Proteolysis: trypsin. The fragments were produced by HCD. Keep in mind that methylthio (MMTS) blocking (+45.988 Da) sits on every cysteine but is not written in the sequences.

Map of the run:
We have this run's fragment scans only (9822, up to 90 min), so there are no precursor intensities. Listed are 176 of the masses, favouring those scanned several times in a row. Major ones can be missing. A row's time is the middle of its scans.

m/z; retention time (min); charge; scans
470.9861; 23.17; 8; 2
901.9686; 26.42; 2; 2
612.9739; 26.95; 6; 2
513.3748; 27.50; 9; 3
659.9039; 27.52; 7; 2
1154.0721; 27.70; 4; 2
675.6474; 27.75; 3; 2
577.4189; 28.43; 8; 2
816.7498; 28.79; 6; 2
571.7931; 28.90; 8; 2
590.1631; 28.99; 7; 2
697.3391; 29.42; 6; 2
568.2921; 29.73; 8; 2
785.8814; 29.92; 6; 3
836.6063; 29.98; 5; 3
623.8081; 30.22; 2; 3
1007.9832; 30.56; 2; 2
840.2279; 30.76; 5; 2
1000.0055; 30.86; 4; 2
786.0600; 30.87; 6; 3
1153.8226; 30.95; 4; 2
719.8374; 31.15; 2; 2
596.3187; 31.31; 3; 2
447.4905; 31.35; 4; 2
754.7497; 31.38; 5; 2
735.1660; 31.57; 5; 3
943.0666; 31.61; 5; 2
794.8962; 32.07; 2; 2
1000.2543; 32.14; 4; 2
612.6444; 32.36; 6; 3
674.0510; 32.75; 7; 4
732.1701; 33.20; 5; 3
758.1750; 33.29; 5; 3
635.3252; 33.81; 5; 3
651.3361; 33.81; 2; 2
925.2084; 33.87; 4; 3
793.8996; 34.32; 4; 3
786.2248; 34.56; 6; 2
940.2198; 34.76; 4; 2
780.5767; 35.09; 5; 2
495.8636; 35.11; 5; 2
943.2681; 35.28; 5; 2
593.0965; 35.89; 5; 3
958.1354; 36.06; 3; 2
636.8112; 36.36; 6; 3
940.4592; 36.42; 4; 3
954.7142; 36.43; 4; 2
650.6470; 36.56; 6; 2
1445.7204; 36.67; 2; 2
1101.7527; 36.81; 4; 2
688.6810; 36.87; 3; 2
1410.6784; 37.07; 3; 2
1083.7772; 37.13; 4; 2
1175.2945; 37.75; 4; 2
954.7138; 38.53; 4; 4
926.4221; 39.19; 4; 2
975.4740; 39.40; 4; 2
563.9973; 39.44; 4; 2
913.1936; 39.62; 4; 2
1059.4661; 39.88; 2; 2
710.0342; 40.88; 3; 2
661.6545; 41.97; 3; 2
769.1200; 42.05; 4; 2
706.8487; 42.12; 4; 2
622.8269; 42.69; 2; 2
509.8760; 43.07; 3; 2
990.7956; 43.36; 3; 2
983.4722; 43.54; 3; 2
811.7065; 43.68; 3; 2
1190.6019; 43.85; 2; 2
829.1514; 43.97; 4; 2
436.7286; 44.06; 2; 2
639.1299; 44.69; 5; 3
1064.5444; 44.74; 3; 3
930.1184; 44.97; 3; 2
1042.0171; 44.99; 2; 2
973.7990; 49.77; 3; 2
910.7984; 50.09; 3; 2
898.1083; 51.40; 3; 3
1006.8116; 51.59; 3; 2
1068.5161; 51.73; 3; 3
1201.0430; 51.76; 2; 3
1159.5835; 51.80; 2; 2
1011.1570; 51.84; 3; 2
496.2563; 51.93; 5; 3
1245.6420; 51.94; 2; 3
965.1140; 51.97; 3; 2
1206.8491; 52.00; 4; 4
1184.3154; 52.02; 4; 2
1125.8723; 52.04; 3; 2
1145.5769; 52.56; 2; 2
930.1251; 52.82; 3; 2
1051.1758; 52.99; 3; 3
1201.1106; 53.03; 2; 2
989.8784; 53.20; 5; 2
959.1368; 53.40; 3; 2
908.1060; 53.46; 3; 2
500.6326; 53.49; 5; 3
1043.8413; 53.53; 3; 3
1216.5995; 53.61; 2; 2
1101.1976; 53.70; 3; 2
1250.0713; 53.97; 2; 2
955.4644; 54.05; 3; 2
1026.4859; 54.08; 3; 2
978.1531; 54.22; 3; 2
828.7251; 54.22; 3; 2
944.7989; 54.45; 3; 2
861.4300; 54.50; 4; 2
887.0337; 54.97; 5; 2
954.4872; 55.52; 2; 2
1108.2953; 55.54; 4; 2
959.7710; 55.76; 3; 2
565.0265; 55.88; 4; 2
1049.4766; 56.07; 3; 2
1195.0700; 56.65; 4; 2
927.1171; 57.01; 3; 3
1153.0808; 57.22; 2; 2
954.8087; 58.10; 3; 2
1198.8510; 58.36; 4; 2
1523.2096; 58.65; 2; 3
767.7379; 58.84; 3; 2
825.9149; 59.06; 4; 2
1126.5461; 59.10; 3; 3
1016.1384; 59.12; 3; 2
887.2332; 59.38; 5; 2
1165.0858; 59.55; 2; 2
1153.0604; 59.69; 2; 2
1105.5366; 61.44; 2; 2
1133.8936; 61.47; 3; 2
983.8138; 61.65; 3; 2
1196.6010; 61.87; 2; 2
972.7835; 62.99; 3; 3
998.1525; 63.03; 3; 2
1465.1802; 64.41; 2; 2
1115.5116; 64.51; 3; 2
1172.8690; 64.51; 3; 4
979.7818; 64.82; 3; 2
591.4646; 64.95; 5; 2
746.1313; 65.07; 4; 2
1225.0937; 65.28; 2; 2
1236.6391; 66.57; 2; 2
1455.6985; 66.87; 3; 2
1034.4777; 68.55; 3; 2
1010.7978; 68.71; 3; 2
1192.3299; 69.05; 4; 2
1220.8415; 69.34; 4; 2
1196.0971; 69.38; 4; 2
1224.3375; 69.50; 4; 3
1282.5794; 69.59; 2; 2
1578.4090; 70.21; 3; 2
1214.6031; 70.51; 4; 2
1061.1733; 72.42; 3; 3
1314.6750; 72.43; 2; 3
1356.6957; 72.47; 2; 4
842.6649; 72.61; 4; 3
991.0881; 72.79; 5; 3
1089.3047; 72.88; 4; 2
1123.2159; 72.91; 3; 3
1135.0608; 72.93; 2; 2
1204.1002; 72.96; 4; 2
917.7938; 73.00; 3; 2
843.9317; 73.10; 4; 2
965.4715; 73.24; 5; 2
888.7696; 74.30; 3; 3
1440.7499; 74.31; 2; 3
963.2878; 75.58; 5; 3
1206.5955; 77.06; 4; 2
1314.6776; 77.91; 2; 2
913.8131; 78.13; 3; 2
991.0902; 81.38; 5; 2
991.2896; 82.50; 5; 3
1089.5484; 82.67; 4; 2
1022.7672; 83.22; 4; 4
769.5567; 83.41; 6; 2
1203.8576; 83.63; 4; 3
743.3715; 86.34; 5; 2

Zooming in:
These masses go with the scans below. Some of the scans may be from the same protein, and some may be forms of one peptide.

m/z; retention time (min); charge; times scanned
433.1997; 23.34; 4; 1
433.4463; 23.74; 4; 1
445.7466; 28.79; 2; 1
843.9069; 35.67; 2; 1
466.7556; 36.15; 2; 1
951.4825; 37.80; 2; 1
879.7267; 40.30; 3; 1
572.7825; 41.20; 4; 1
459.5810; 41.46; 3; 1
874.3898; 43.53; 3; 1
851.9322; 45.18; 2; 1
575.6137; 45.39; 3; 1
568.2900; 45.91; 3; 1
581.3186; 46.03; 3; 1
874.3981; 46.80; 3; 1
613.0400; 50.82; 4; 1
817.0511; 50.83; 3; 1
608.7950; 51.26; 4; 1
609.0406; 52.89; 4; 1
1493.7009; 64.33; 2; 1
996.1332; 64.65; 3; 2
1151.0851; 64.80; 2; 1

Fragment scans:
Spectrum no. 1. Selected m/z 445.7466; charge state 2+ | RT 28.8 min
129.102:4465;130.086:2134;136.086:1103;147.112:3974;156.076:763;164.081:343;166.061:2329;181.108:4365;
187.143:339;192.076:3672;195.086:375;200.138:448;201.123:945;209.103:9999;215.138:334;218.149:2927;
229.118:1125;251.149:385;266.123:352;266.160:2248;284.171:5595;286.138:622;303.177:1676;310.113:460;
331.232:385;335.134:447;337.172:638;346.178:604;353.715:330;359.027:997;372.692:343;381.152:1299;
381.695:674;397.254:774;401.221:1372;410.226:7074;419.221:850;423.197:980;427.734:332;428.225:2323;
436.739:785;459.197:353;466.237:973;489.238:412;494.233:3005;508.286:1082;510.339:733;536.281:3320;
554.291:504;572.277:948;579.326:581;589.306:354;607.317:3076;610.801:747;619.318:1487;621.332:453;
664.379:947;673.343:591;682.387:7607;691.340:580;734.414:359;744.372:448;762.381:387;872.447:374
Assignment: AHGDIIHK - confident
Matched peaks:
147.112,y1
284.171,y2
397.254,y3
510.339,y4
682.387,y6
410.226,y7²⁺
209.103,b2
266.123,b3
381.152,b4
494.233,b5
607.317,b6
744.372,b7
372.692,b7²⁺
129.102,y1-H2O
130.086,y1-NH3
266.160,y2-H2O
664.379,y6-H2O
401.221,y7-H2O²⁺
589.306,b6-H2O
181.108,a2
466.237,a5
579.326,a6
436.739,prec-H2O²⁺
195.086,int(HG)
201.123,int(DI-CO)
229.118,int(DI)
251.149,int(IH)
286.138,int(GDI)
310.113,int(HGD)
423.197,int(HGDI)

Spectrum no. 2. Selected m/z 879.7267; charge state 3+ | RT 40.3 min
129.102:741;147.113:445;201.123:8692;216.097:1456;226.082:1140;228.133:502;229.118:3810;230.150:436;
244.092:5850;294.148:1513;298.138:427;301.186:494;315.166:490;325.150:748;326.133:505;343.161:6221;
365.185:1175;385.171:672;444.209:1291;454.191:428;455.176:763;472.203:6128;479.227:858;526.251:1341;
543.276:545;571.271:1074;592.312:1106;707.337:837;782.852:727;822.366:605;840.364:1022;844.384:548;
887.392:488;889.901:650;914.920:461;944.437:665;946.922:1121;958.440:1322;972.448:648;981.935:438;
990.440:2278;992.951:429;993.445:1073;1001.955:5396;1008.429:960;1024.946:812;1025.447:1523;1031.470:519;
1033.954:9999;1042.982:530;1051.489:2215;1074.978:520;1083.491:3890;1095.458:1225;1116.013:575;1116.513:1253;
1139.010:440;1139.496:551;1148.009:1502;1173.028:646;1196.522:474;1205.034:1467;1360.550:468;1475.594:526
Assignment: DLNEVSSNVDRGQQSGEDDLNAM[Oxidation]K - confident
Matched peaks:
147.113,y1
294.148,y2
365.185,y3
479.227,y4
592.312,y5
707.337,y6
822.366,y7
1008.429,y9
1095.458,y10
782.852,y14²⁺
840.364,y15²⁺
889.901,y16²⁺
946.922,y17²⁺
990.440,y18²⁺
1033.954,y19²⁺
1083.491,y20²⁺
1148.009,y21²⁺
1205.034,y22²⁺
229.118,b2
343.161,b3
472.203,b4
571.271,b5
958.440,b9
129.102,y1-H2O
230.150,y2-CH4SO
301.186,y3-CH4SO
944.437,y9-CH4SO
914.920,y17-CH4SO²⁺
1001.955,y19-CH4SO²⁺
1024.946,y19-H2O²⁺
1025.447,y19-NH3²⁺
1051.489,y20-CH4SO²⁺
1074.978,y20-NH3²⁺
1116.013,y21-CH4SO²⁺
1139.010,y21-H2O²⁺
1139.496,y21-NH3²⁺
1173.028,y22-CH4SO²⁺
1196.522,y22-NH3²⁺
325.150,b3-H2O
326.133,b3-NH3
454.191,b4-H2O
455.176,b4-NH3
201.123,a2
315.166,a3
444.209,a4
543.276,a5
216.097,int(QS)
226.082,int(NE-H2O)
228.133,int(LN)
244.092,int(NE)
1116.513,y21-CH4SO²⁺ iso1

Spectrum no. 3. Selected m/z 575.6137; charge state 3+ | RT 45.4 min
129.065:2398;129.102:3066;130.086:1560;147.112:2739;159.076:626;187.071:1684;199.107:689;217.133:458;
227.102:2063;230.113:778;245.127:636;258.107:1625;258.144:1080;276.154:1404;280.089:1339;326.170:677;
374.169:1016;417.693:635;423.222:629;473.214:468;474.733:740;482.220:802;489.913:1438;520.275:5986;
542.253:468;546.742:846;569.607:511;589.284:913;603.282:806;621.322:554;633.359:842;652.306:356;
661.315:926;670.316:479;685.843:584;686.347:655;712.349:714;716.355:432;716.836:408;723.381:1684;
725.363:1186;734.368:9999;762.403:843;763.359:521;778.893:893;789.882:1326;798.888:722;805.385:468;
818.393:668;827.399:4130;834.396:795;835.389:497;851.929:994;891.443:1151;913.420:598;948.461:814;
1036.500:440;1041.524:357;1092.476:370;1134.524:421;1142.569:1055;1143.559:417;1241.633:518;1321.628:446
Assignment: none found

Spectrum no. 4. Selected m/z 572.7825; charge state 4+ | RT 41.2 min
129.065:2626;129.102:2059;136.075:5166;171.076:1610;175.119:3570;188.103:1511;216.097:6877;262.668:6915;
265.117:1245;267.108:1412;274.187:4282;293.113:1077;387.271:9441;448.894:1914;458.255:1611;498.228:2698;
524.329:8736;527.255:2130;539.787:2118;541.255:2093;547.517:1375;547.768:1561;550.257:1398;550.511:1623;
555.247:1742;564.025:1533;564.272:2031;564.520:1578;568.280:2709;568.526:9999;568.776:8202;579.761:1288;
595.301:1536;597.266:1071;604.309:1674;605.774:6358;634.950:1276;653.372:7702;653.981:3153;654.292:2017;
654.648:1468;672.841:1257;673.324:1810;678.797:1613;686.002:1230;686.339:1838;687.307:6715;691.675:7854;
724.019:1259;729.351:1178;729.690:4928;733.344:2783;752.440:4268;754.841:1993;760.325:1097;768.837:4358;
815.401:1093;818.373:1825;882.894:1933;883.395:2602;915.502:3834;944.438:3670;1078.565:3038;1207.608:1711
Assignment: TNLERSNEHEYYVEHLVR - confident
Matched peaks:
175.119,y1
274.187,y2
387.271,y3
524.329,y4
262.668,y4²⁺
653.372,y5
752.440,y6
915.502,y7
458.255,y7²⁺
1078.565,y8
539.787,y8²⁺
1207.608,y9
604.309,y9²⁺
672.841,y10²⁺
448.894,y10³⁺
653.981,y15³⁺
691.675,y16³⁺
729.690,y17³⁺
547.517,y17⁴⁺
216.097,b2
815.401,b7
944.438,b8
541.255,b9²⁺
605.774,b10²⁺
687.307,b11²⁺
768.837,b12²⁺
818.373,b13²⁺
882.894,b14²⁺
595.301,y9-H2O²⁺
597.266,b10-NH3²⁺
678.797,b11-NH3²⁺
760.325,b12-NH3²⁺
188.103,a2
568.280,prec-H2O⁴⁺
568.526,prec-NH3⁴⁺
265.117,int(EY-CO)
267.108,int(EH)
293.113,int(EY)
555.247,int(EYYV)
136.075,imm. Y
547.768,y17⁴⁺ iso1
568.776,prec-NH3⁴⁺ iso1
883.395,b14²⁺ iso1

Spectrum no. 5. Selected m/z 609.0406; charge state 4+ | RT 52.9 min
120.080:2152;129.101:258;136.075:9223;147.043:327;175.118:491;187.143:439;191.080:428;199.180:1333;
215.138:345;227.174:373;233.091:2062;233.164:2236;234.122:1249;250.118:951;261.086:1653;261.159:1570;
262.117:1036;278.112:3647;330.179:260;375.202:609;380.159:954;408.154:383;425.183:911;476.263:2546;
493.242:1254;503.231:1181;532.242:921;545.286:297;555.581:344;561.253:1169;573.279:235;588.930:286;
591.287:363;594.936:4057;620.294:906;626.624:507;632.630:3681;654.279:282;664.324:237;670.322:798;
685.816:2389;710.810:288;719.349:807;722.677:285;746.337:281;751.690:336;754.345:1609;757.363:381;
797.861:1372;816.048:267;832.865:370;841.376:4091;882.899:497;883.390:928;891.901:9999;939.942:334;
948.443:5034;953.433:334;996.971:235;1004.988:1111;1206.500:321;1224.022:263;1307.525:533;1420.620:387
Assignment: YNFLITSSHMQNRYSN[Deamidated]GIMR - possible; or YNFLITSSHMQN[Deamidated]RYSNGIMR - unlikely; or YNFLITSSHMQ[Deamidated]NRYSNGIMR - unlikely
Too few site-determining ions to place the modification firmly.
Matched peaks, taking the likeliest candidate:
175.118,y1
476.263,y4
591.287,y5
841.376,y7
620.294,y10²⁺
685.816,y11²⁺
754.345,y12²⁺
503.231,y12³⁺
797.861,y13²⁺
532.242,y13³⁺
561.253,y14³⁺
891.901,y15²⁺
594.936,y15³⁺
948.443,y16²⁺
632.630,y16³⁺
1004.988,y17²⁺
670.322,y17³⁺
719.349,y18³⁺
757.363,y19³⁺
278.112,b2
425.183,b3
832.865,y14-NH3²⁺
882.899,y15-H2O²⁺
883.390,y15-NH3²⁺
261.086,b2-NH3
408.154,b3-NH3
250.118,a2
187.143,int(IT-CO)
199.180,int(LI-CO)
215.138,int(IT)
227.174,int(LI)
233.164,int(FL-CO)
234.122,int(NF-CO)
261.159,int(FL)
262.117,int(NF)
375.202,int(NFL)
120.080,imm. F
136.075,imm. Y

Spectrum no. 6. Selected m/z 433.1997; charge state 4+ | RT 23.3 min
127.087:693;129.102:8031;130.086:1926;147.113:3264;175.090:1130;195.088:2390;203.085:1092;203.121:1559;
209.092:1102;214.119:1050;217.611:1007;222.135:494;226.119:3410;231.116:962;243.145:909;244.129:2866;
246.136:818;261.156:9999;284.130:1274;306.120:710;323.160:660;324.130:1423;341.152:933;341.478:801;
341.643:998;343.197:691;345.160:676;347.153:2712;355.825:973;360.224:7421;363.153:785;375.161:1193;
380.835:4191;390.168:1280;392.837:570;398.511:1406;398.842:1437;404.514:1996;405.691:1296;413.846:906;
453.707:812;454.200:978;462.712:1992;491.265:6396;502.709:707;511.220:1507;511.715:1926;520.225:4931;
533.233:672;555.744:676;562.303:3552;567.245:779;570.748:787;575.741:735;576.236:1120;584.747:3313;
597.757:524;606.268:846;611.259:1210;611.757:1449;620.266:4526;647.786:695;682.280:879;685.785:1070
Assignment: HGEKDDKNDEAMVNK - confident
Matched peaks:
147.113,y1
261.156,y2
360.224,y3
491.265,y4
246.136,y4²⁺
562.303,y5
195.088,b2
324.130,b3
284.130,b5²⁺
682.280,b6
341.643,b6²⁺
405.691,b7²⁺
462.712,b8²⁺
520.225,b9²⁺
347.153,b9³⁺
584.747,b10²⁺
390.168,b10³⁺
620.266,b11²⁺
413.846,b11³⁺
685.785,b12²⁺
129.102,y1-H2O
130.086,y1-NH3
243.145,y2-H2O
244.129,y2-NH3
343.197,y3-NH3
306.120,b3-H2O
217.611,b4-H2O²⁺
453.707,b8-H2O²⁺
454.200,b8-NH3²⁺
511.220,b9-H2O²⁺
511.715,b9-NH3²⁺
575.741,b10-H2O²⁺
576.236,b10-NH3²⁺
611.259,b11-H2O²⁺
611.757,b11-NH3²⁺
175.090,int(AM-CO)
203.085,int(AM)
203.121,int(MV-CO)
214.119,int(VN)
231.116,int(MV)
345.160,int(MVN)

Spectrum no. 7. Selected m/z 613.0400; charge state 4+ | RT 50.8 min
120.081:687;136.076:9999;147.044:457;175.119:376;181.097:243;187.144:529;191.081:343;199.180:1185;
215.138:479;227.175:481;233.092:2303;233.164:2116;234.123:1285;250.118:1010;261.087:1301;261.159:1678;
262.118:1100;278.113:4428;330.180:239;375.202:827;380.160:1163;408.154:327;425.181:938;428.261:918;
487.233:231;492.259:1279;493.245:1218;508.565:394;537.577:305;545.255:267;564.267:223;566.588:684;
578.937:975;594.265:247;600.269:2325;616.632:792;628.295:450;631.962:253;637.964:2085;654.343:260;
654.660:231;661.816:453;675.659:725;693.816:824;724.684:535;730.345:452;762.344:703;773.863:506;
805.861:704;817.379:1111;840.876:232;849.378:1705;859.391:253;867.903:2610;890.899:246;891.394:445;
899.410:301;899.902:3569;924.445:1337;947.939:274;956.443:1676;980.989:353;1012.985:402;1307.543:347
Assignment: YNFLITSSHMQNRYSN[Deamidated]GIM[Oxidation]R - probable; or YNFLITSSHMQN[Deamidated]RYSNGIM[Oxidation]R - unlikely
Too few site-determining ions to place the modification firmly.
Matched peaks, taking the likeliest candidate:
175.119,y1
492.259,y4
564.267,y9²⁺
628.295,y10²⁺
693.816,y11²⁺
762.344,y12²⁺
508.565,y12³⁺
805.861,y13²⁺
537.577,y13³⁺
849.378,y14²⁺
566.588,y14³⁺
899.902,y15²⁺
600.269,y15³⁺
956.443,y16²⁺
637.964,y16³⁺
1012.985,y17²⁺
675.659,y17³⁺
724.684,y18³⁺
278.113,b2
425.181,b3
661.816,b11²⁺
428.261,y4-CH4SO
730.345,y12-CH4SO²⁺
773.863,y13-CH4SO²⁺
817.379,y14-CH4SO²⁺
867.903,y15-CH4SO²⁺
890.899,y15-H2O²⁺
891.394,y15-NH3²⁺
924.445,y16-CH4SO²⁺
947.939,y16-NH3²⁺
980.989,y17-CH4SO²⁺
261.087,b2-NH3
408.154,b3-NH3
250.118,a2
187.144,int(IT-CO)
199.180,int(LI-CO)
215.138,int(IT)
227.175,int(LI)
233.164,int(FL-CO)
234.123,int(NF-CO)
261.159,int(FL)
262.118,int(NF)
375.202,int(NFL)
120.081,imm. F
136.076,imm. Y

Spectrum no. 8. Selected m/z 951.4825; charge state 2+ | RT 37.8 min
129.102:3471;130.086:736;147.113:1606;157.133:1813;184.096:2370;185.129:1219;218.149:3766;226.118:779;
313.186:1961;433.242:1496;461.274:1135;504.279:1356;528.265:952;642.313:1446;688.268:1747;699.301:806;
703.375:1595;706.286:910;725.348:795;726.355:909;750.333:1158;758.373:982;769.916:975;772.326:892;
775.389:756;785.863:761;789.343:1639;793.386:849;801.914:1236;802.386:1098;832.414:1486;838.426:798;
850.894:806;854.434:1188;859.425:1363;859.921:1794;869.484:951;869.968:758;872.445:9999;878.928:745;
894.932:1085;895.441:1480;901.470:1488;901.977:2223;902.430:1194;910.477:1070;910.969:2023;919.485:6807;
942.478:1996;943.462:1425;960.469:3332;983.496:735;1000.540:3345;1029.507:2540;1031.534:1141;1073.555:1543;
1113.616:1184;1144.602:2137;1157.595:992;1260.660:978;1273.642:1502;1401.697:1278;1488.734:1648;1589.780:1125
Assignment: AIQTSQEAIQEAQASQAK - confident
Matched peaks:
147.113,y1
218.149,y2
433.242,y4
504.279,y5
703.375,y7
832.414,y8
960.469,y9
1073.555,y10
1144.602,y11
1273.642,y12
1401.697,y13
1488.734,y14
1589.780,y15
859.425,y16²⁺
185.129,b2
313.186,b3
758.373,b7
942.478,b9
129.102,y1-H2O
130.086,y1-NH3
943.462,y9-NH3
157.133,a2
859.921,y16²⁺ iso1

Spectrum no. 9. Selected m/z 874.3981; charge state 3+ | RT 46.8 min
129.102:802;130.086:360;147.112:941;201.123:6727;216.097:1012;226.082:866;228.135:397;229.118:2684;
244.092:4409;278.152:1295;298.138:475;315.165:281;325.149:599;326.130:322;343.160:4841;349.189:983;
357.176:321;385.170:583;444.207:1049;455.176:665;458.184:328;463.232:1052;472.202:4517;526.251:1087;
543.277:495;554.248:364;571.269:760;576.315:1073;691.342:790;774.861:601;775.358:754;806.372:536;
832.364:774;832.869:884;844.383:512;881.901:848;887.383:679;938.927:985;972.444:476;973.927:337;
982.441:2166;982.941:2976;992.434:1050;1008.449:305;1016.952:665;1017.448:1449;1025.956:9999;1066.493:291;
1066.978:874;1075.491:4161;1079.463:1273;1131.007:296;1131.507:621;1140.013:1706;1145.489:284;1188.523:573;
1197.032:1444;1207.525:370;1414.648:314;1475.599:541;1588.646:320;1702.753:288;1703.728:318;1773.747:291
Against scan 2, the neutral mass is about 15.99 Da lighter. The peaks in common include scan 2's b2, b3, b4, b5 and y1. Moved by the same mass: that scan's y3 to 349.189, y4 to 463.232, y5 to 576.315, y6 to 691.342, y7 to 806.372.
Assignment: DLNEVSSNVDRGQQSGEDDLNAMK - confident
Matched peaks:
147.112,y1
278.152,y2
349.189,y3
463.232,y4
576.315,y5
691.342,y6
806.372,y7
992.434,y9
1079.463,y10
1207.525,y11
774.861,y14²⁺
832.364,y15²⁺
881.901,y16²⁺
938.927,y17²⁺
982.441,y18²⁺
1025.956,y19²⁺
1075.491,y20²⁺
1140.013,y21²⁺
1197.032,y22²⁺
229.118,b2
343.160,b3
472.202,b4
571.269,b5
1414.648,b13
129.102,y1-H2O
130.086,y1-NH3
973.927,y18-NH3²⁺
1016.952,y19-H2O²⁺
1017.448,y19-NH3²⁺
1066.493,y20-H2O²⁺
1066.978,y20-NH3²⁺
1131.007,y21-H2O²⁺
1131.507,y21-NH3²⁺
1188.523,y22-NH3²⁺
325.149,b3-H2O
326.130,b3-NH3
455.176,b4-NH3
554.248,b5-NH3
201.123,a2
315.165,a3
444.207,a4
543.277,a5
216.097,int(QS)
226.082,int(NE-H2O)
228.135,int(LN)
244.092,int(NE)
357.176,int(LNE)
458.184,int(DDLN)
775.358,y14²⁺ iso1
832.869,y15²⁺ iso1
982.941,y18²⁺ iso1

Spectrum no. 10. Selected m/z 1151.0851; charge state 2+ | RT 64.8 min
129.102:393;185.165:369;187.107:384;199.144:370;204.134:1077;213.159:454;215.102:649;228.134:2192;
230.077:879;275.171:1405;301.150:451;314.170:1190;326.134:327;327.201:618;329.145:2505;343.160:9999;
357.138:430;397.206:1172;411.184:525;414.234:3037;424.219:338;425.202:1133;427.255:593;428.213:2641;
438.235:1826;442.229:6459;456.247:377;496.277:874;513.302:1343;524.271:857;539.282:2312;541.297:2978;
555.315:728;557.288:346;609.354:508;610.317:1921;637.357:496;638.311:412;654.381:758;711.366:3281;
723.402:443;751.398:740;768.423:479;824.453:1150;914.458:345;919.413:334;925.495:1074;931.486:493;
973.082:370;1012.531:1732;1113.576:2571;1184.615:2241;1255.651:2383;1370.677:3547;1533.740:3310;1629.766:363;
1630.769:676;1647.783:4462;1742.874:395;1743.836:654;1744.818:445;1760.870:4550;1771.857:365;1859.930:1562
Assignment: LNDVVLNYDAATSTITATYAGK - confident
Matched peaks:
204.134,y2
275.171,y3
438.235,y4
539.282,y5
610.317,y6
711.366,y7
824.453,y8
925.495,y9
1012.531,y10
1113.576,y11
557.288,y11²⁺
1184.615,y12
1255.651,y13
1370.677,y14
1533.740,y15
1647.783,y16
1760.870,y17
1859.930,y18
228.134,b2
343.160,b3
442.229,b4
541.297,b5
654.381,b6
768.423,b7
931.486,b8
129.102,y1-H2O
187.107,y2-NH3
1629.766,y16-H2O
1630.769,y16-NH3
1743.836,y17-NH3
326.134,b3-NH3
424.219,b4-H2O
425.202,b4-NH3
524.271,b5-NH3
637.357,b6-NH3
751.398,b7-NH3
914.458,b8-NH3
414.234,a4
513.302,a5
185.165,int(VL-CO)
199.144,int(VV)
213.159,int(VL)
215.102,int(DV)
230.077,int(ND)
314.170,int(DVV)
327.201,int(VLN)
329.145,int(NDV)
427.255,int(DVVL)
428.213,int(NDVV)

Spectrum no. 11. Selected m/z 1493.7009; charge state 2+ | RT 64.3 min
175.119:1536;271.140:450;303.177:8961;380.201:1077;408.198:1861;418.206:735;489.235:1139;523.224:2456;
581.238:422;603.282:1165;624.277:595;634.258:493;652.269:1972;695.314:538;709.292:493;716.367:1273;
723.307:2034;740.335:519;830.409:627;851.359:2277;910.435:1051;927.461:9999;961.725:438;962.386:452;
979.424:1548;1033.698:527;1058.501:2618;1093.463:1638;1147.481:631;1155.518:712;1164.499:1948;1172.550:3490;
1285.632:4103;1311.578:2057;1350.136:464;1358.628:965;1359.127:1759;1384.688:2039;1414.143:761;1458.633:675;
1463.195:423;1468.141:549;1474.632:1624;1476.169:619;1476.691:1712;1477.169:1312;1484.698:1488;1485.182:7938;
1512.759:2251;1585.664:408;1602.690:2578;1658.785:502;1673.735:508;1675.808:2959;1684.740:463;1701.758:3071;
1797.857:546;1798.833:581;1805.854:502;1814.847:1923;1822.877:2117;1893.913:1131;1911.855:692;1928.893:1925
Assignment: AAQHDEAQQNAFYQVLNMPNLNADQR - confident
Matched peaks:
175.119,y1
303.177,y2
418.206,y3
489.235,y4
603.282,y5
716.367,y6
830.409,y7
927.461,y8
1058.501,y9
1172.550,y10
1285.632,y11
1384.688,y12
1512.759,y13
1675.808,y14
1822.877,y15
1893.913,y16
1358.628,y23²⁺
271.140,b3
408.198,b4
523.224,b5
652.269,b6
723.307,b7
851.359,b8
979.424,b9
1093.463,b10
1164.499,b11
1311.578,b12
1474.632,b13
1602.690,b14
1701.758,b15
1814.847,b16
1928.893,b17
910.435,y8-NH3
1155.518,y10-NH3
1658.785,y14-NH3
1805.854,y15-NH3
1414.143,y24-NH3²⁺
634.258,b6-H2O
962.386,b9-NH3
1147.481,b11-NH3
1585.664,b14-NH3
1684.740,b15-NH3
1911.855,b17-NH3
380.201,a4
624.277,a6
695.314,a7
1484.698,prec-H2O²⁺
1485.182,prec-NH3²⁺
1359.127,y23²⁺ iso1

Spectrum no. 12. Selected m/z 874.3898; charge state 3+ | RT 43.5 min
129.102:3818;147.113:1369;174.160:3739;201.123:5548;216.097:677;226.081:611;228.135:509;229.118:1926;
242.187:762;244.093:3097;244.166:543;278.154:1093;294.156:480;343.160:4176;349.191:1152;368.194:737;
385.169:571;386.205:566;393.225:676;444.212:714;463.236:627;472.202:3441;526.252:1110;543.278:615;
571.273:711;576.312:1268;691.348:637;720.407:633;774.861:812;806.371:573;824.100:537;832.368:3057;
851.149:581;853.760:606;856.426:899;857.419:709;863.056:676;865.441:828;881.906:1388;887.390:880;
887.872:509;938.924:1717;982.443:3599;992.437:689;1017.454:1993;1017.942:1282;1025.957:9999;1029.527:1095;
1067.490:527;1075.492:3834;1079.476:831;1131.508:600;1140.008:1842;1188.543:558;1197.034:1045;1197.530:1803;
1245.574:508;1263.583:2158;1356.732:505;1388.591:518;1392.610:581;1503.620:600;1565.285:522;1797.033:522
The same precursor as scan 9, but 3 min earlier. Recurring here: that scan's y15²⁺, y16²⁺, y17²⁺, y18²⁺, y19²⁺, y20²⁺, y21²⁺ and y22²⁺.
Assignment: DLNEVSSNVDRGQQSGEDDLNAMK - probable
Matched peaks:
147.113,y1
278.154,y2
349.191,y3
463.236,y4
576.312,y5
691.348,y6
806.371,y7
992.437,y9
1079.476,y10
1392.610,y13
774.861,y14²⁺
832.368,y15²⁺
881.906,y16²⁺
938.924,y17²⁺
982.443,y18²⁺
1025.957,y19²⁺
1075.492,y20²⁺
1140.008,y21²⁺
1197.034,y22²⁺
229.118,b2
343.160,b3
472.202,b4
571.273,b5
129.102,y1-H2O
1017.454,y19-NH3²⁺
1131.508,y21-NH3²⁺
201.123,a2
444.212,a4
543.278,a5
216.097,int(QS)
226.081,int(NE-H2O)
228.135,int(LN)
244.093,int(NE)
1197.530,y22²⁺ iso1

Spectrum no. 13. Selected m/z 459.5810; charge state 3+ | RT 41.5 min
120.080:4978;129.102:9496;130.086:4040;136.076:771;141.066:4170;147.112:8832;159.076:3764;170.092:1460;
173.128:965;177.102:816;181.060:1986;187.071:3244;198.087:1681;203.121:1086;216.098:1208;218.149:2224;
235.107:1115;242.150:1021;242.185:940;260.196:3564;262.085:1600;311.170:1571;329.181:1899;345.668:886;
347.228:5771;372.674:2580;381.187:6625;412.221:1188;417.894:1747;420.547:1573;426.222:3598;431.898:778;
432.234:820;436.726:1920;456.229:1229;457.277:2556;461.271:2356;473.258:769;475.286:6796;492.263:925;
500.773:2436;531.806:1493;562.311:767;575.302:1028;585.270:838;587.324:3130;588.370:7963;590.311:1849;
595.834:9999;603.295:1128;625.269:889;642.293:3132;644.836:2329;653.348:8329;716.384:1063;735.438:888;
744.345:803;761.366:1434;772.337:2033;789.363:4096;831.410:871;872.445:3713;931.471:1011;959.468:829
Assignment: ADQRNGFIQSLK - confident
Matched peaks:
147.112,y1
260.196,y2
347.228,y3
475.286,y4
588.370,y5
735.438,y6
531.806,y9²⁺
595.834,y10²⁺
653.348,y11²⁺
187.071,b2
585.270,b5
642.293,b6
789.363,b7
129.102,y1-H2O
130.086,y1-NH3
242.185,y2-H2O
457.277,y4-H2O
587.324,y10-NH3²⁺
644.836,y11-NH3²⁺
625.269,b6-NH3
772.337,b7-NH3
159.076,a2
761.366,a7
198.087,int(QS-H2O)
216.098,int(QS)
242.150,int(IQ)
311.170,int(IQS-H2O)
329.181,int(IQS)
456.229,int(QRNG)
120.080,imm. F

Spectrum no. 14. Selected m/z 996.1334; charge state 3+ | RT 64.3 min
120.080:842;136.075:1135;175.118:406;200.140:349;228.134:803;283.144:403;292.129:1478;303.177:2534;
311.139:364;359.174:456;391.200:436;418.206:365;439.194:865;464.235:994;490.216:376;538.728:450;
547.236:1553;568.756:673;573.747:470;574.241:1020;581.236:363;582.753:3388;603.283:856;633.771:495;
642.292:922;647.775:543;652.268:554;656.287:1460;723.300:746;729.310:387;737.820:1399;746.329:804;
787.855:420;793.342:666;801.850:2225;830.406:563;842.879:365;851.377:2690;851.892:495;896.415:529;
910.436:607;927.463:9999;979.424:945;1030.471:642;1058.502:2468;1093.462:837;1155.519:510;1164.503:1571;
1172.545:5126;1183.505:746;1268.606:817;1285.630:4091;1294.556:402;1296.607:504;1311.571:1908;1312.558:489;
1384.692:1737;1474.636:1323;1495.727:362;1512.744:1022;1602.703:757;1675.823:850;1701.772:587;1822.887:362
Same neutral mass as scan 11, at another charge and at about the same time. Recurring here: that scan's y8, y9, y10, y11, y12, y13, y14 and y15.
Assignment: AAQHDEAQQNAFYQVLNMPNLNADQR - confident
Matched peaks:
175.118,y1
303.177,y2
418.206,y3
603.283,y5
830.406,y7
927.463,y8
464.235,y8²⁺
1058.502,y9
1172.545,y10
1285.630,y11
1384.692,y12
1512.744,y13
1675.823,y14
1822.887,y15
652.268,b6
723.300,b7
979.424,b9
490.216,b9²⁺
1093.462,b10
547.236,b10²⁺
1164.503,b11
582.753,b11²⁺
1311.571,b12
656.287,b12²⁺
1474.636,b13
737.820,b13²⁺
1602.703,b14
801.850,b14²⁺
1701.772,b15
1030.471,b18²⁺
910.436,y8-NH3
1155.519,y10-NH3
1268.606,y11-NH3
1495.727,y13-NH3
538.728,b10-NH3²⁺
573.747,b11-H2O²⁺
574.241,b11-NH3²⁺
1294.556,b12-NH3
647.775,b12-NH3²⁺
729.310,b13-NH3²⁺
793.342,b14-NH3²⁺
842.879,b15-NH3²⁺
200.140,int(QV-CO)
228.134,int(QV)
283.144,int(FY-CO)
292.129,int(YQ)
311.139,int(FY)
359.174,int(LNM)
391.200,int(YQV)
439.194,int(FYQ)
120.080,imm. F
136.075,imm. Y

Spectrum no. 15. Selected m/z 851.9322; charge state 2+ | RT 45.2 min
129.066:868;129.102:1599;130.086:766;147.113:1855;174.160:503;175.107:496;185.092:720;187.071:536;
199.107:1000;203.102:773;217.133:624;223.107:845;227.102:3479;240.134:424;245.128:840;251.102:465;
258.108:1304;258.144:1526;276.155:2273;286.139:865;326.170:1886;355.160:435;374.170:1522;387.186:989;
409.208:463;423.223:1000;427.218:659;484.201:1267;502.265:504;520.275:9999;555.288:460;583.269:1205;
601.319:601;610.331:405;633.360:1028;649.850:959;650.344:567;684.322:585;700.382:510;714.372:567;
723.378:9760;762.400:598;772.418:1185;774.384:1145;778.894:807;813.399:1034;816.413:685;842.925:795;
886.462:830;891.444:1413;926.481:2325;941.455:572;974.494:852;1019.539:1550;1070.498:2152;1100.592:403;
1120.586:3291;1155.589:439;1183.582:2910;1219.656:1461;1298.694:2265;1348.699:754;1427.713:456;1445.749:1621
Assignment: AGEPEVTKEEIPFEK - confident
Matched peaks:
147.113,y1
276.155,y2
423.223,y3
520.275,y4
633.360,y5
762.400,y6
891.444,y7
1019.539,y8
1120.586,y9
1219.656,y10
610.331,y10²⁺
1348.699,y11
1445.749,y12
723.378,y12²⁺
816.413,y14²⁺
129.066,b2
258.108,b3
355.160,b4
484.201,b5
583.269,b6
684.322,b7
941.455,b9
1070.498,b10
1183.582,b11
1427.713,b13
129.102,y1-H2O
130.086,y1-NH3
258.144,y2-H2O
502.265,y4-H2O
714.372,y12-H2O²⁺
778.894,y13-H2O²⁺
1155.589,a11
842.925,prec-H2O²⁺
187.071,int(GE)
199.107,int(EP-CO)
217.133,int(PF-CO)
227.102,int(EP)
245.128,int(PF)
326.170,int(PEV)
374.170,int(PFE)
387.186,int(KEE)
427.218,int(PEVT)

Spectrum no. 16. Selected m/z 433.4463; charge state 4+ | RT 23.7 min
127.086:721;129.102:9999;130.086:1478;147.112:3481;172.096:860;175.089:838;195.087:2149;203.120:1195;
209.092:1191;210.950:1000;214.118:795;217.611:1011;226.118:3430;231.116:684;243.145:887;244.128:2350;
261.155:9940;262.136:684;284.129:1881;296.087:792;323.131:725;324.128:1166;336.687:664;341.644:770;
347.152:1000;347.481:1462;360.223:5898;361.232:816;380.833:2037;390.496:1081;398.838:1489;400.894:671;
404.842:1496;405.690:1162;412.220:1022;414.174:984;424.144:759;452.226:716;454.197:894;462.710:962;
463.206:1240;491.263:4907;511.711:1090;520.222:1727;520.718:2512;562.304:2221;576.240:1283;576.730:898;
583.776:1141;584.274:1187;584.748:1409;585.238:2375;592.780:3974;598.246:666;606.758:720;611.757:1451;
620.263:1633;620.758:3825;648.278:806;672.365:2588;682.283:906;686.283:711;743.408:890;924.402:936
Assignment: HGEKDDKNDEAMVDK - confident
Matched peaks:
147.112,y1
262.136,y2
195.087,b2
324.128,b3
452.226,b4
284.129,b5²⁺
682.283,b6
341.644,b6²⁺
405.690,b7²⁺
924.402,b8
462.710,b8²⁺
520.222,b9²⁺
347.152,b9³⁺
584.748,b10²⁺
620.263,b11²⁺
129.102,y1-H2O
130.086,y1-NH3
244.128,y2-H2O
217.611,b4-H2O²⁺
454.197,b8-NH3²⁺
511.711,b9-NH3²⁺
576.240,b10-NH3²⁺
611.757,b11-NH3²⁺

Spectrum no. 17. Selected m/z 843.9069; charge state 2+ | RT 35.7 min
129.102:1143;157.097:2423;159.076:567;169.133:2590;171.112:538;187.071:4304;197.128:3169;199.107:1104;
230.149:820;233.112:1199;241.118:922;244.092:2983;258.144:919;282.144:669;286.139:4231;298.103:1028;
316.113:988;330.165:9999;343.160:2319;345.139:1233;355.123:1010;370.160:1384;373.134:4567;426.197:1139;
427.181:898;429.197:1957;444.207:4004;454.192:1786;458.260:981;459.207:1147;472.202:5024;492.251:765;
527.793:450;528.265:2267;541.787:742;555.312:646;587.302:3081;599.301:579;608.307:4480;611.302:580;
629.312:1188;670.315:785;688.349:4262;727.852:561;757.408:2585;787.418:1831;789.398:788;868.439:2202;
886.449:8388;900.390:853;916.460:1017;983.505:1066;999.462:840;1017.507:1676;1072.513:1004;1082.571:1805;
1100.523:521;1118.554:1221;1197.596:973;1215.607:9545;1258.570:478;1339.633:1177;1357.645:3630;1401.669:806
Assignment: VGEGEPTTEVTKEPVD - confident
Matched peaks:
233.112,y2
330.165,y3
459.207,y4
587.302,y5
688.349,y6
787.418,y7
916.460,y8
1017.507,y9
1118.554,y10
1215.607,y11
608.307,y11²⁺
1401.669,y13
157.097,b2
286.139,b3
343.160,b4
472.202,b5
900.390,b9
999.462,b10
1357.645,b13
727.852,b14²⁺
1197.596,y11-H2O
599.301,y11-H2O²⁺
454.192,b5-H2O
1339.633,b13-H2O
129.102,a2
258.144,a3
444.207,a5
159.076,int(GE-CO)
169.133,int(PV-CO)
171.112,int(PT-CO)
187.071,int(GE)
197.128,int(PV)
199.107,int(PT)
230.149,int(TK)
244.092,int(GEG)
298.103,int(EGE-H2O)
316.113,int(EGE)
373.134,int(GEGE)
429.197,int(EPTT)
458.260,int(EVTK)
528.265,int(PTTEV)
629.312,int(PTTEVT)

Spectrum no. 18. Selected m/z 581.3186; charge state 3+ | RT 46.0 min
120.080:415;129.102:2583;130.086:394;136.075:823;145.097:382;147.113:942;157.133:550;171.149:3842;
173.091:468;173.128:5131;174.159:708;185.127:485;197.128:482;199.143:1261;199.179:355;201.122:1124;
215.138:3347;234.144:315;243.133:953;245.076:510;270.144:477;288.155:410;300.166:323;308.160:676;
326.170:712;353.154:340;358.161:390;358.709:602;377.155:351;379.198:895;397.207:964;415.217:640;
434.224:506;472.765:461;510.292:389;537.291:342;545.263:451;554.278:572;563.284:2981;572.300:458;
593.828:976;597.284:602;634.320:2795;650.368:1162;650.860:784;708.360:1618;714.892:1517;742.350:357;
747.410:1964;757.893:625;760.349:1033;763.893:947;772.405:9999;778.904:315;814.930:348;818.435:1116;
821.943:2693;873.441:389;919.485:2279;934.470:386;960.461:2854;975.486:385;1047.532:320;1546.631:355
Assignment: VVDEILELDEQRRK - confident
Matched peaks:
147.113,y1
358.709,y5²⁺
472.765,y7²⁺
537.291,y8²⁺
593.828,y9²⁺
650.368,y10²⁺
714.892,y11²⁺
772.405,y12²⁺
821.943,y13²⁺
199.143,b2
129.102,y1-H2O
130.086,y1-NH3
763.893,y12-NH3²⁺
171.149,a2
358.161,int(DEI)

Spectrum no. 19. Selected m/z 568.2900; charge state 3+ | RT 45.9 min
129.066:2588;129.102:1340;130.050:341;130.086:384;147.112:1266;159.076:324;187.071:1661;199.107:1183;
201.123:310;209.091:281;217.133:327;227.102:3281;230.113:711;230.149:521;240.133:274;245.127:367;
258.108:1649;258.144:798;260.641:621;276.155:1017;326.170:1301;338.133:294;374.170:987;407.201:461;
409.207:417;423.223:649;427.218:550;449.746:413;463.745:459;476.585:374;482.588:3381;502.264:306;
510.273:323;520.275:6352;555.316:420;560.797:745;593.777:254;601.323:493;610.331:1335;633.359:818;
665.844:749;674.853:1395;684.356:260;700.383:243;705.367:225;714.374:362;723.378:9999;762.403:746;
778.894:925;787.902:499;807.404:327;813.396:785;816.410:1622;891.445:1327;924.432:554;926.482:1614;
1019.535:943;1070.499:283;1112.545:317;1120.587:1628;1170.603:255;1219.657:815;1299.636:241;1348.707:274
Same neutral mass as scan 15, in a different charge state. The peaks in common include that scan's y7, y8, y9, y10, y10²⁺, y11, y12²⁺ and y14²⁺.
Assignment: AGEPEVTKEEIPFEK - confident
Matched peaks:
147.112,y1
276.155,y2
423.223,y3
520.275,y4
260.641,y4²⁺
633.359,y5
762.403,y6
891.445,y7
1019.535,y8
510.273,y8²⁺
1120.587,y9
560.797,y9²⁺
1219.657,y10
610.331,y10²⁺
1348.707,y11
674.853,y11²⁺
723.378,y12²⁺
482.588,y12³⁺
787.902,y13²⁺
816.410,y14²⁺
129.066,b2
258.108,b3
1070.499,b10
129.102,y1-H2O
130.086,y1-NH3
258.144,y2-H2O
502.264,y4-H2O
601.323,y10-H2O²⁺
665.844,y11-H2O²⁺
714.374,y12-H2O²⁺
778.894,y13-H2O²⁺
807.404,y14-H2O²⁺
924.432,b9-NH3
230.113,a3
159.076,int(GE-CO)
187.071,int(GE)
199.107,int(EP-CO)
201.123,int(VT)
209.091,int(EP-H2O)
217.133,int(PF-CO)
227.102,int(EP)
230.149,int(TK)
245.127,int(PF)
326.170,int(PEV)
374.170,int(PFE)
427.218,int(PEVT)
555.316,int(PEVTK)
684.356,int(PEVTKE)

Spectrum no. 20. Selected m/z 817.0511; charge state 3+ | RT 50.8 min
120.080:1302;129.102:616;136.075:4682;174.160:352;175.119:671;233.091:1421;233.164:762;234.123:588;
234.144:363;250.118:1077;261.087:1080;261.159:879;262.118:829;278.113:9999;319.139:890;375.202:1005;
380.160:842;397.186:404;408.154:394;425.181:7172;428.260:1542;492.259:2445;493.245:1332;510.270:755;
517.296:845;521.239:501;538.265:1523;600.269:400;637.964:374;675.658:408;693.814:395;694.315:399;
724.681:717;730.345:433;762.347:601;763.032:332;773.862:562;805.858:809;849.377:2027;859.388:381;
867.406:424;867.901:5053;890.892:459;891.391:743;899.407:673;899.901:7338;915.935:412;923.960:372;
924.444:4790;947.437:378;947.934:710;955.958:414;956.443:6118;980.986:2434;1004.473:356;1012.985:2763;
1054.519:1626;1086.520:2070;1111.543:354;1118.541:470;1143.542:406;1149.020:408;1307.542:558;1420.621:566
Same neutral mass as scan 7, at another charge and at about the same time. Recurring here: that scan's y12²⁺, y13²⁺, y14²⁺, y15²⁺, y16²⁺, y17²⁺, y17³⁺ and y18³⁺.
Assignment: YNFLITSSHMQNRYSN[Deamidated]GIM[Oxidation]R - probable
Matched peaks:
175.119,y1
492.259,y4
694.315,y6
693.814,y11²⁺
762.347,y12²⁺
805.858,y13²⁺
849.377,y14²⁺
899.901,y15²⁺
956.443,y16²⁺
1012.985,y17²⁺
675.658,y17³⁺
1086.520,y18²⁺
724.681,y18³⁺
1143.542,y19²⁺
278.113,b2
425.181,b3
538.265,b4
428.260,y4-CH4SO
730.345,y12-CH4SO²⁺
773.862,y13-CH4SO²⁺
867.901,y15-CH4SO²⁺
890.892,y15-H2O²⁺
891.391,y15-NH3²⁺
924.444,y16-CH4SO²⁺
947.437,y16-H2O²⁺
947.934,y16-NH3²⁺
980.986,y17-CH4SO²⁺
1004.473,y17-NH3²⁺
1054.519,y18-CH4SO²⁺
1111.543,y19-CH4SO²⁺
261.087,b2-NH3
408.154,b3-NH3
521.239,b4-NH3
250.118,a2
397.186,a3
510.270,a4
233.164,int(FL-CO)
234.123,int(NF-CO)
261.159,int(FL)
262.118,int(NF)
375.202,int(NFL)
120.080,imm. F
136.075,imm. Y

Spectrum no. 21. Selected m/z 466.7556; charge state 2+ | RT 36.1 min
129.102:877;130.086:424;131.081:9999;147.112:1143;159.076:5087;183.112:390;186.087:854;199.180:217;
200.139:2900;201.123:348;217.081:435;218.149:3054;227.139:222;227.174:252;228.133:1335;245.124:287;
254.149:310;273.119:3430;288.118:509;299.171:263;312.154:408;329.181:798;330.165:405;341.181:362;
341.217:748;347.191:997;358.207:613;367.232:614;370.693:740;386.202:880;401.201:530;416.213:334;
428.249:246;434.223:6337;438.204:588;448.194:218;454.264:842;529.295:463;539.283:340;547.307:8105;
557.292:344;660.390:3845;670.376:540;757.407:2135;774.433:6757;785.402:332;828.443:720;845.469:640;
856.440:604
Assignment: SANLLSEAK - confident
Matched peaks:
147.112,y1
218.149,y2
347.191,y3
434.223,y4
547.307,y5
660.390,y6
774.433,y7
845.469,y8
159.076,b2
273.119,b3
386.202,b4
129.102,y1-H2O
130.086,y1-NH3
200.139,y2-H2O
201.123,y2-NH3
329.181,y3-H2O
330.165,y3-NH3
416.213,y4-H2O
529.295,y5-H2O
757.407,y7-NH3
828.443,y8-NH3
131.081,a2
245.124,a3
358.207,a4
186.087,int(AN)
199.180,int(LL-CO)
217.081,int(SE)
227.174,int(LL)
228.133,int(NL)
288.118,int(SEA)
299.171,int(ANL)
341.217,int(NLL)
401.201,int(LSEA)
428.249,int(NLLS)

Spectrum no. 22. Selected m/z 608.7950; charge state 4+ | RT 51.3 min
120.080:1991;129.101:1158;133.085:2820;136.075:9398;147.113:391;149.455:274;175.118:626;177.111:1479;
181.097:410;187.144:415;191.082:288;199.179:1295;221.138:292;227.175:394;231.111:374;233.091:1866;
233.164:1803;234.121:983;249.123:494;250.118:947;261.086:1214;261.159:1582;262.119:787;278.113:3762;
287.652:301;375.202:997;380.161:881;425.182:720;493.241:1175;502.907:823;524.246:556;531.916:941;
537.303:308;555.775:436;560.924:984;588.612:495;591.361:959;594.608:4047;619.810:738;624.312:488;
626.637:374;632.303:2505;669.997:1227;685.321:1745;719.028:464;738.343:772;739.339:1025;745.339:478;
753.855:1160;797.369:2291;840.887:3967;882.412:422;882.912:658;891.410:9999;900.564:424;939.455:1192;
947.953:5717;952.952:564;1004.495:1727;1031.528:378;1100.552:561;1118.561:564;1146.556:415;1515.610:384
Compared with scan 7, the neutral mass is about 16.98 Da lighter. Recurring here: that scan's b2, b3 and y1. Shifted by that mass, divided by the ion's charge: scan 7's y9²⁺ to 555.775, y10²⁺ to 619.810, y11²⁺ to 685.321, y12²⁺ to 753.855, y12³⁺ to 502.907.
Assignment: YNFLITSSHMQNRYSNGIMR - confident
Matched peaks:
175.118,y1
555.775,y9²⁺
619.810,y10²⁺
685.321,y11²⁺
753.855,y12²⁺
502.907,y12³⁺
797.369,y13²⁺
531.916,y13³⁺
840.887,y14²⁺
560.924,y14³⁺
891.410,y15²⁺
594.608,y15³⁺
947.953,y16²⁺
632.303,y16³⁺
1004.495,y17²⁺
669.997,y17³⁺
719.028,y18³⁺
278.113,b2
425.182,b3
745.339,y12-NH3²⁺
882.412,y15-H2O²⁺
261.086,b2-NH3
250.118,a2
199.179,int(LI-CO)
227.175,int(LI)
233.164,int(FL-CO)
234.121,int(NF-CO)
261.159,int(FL)
262.119,int(NF)
375.202,int(NFL)
120.080,imm. F
136.075,imm. Y
882.912,y15-H2O²⁺ iso1

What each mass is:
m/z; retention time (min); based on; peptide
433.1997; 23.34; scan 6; HGEKDDKNDEAMVNK
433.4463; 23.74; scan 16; HGEKDDKNDEAMVDK
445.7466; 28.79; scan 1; AHGDIIHK
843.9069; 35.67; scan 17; VGEGEPTTEVTKEPVD
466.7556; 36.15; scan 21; SANLLSEAK
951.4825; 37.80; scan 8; AIQTSQEAIQEAQASQAK
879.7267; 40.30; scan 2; DLNEVSSNVDRGQQSGEDDLNAM[Oxidation]K
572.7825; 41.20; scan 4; TNLERSNEHEYYVEHLVR
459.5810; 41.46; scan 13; ADQRNGFIQSLK
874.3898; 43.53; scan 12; DLNEVSSNVDRGQQSGEDDLNAMK
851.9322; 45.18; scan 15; AGEPEVTKEEIPFEK
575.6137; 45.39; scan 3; not assigned
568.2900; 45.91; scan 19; AGEPEVTKEEIPFEK
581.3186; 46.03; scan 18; VVDEILELDEQRRK
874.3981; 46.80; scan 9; DLNEVSSNVDRGQQSGEDDLNAMK
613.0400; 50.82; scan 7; YNFLITSSHMQNRYSN[Deamidated]GIM[Oxidation]R (site uncertain)
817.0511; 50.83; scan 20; YNFLITSSHMQNRYSN[Deamidated]GIM[Oxidation]R
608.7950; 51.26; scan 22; YNFLITSSHMQNRYSNGIMR
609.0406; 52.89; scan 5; YNFLITSSHMQNRYSN[Deamidated]GIMR (site uncertain)
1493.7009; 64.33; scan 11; AAQHDEAQQNAFYQVLNMPNLNADQR
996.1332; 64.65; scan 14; AAQHDEAQQNAFYQVLNMPNLNADQR
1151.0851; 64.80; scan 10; LNDVVLNYDAATSTITATYAGK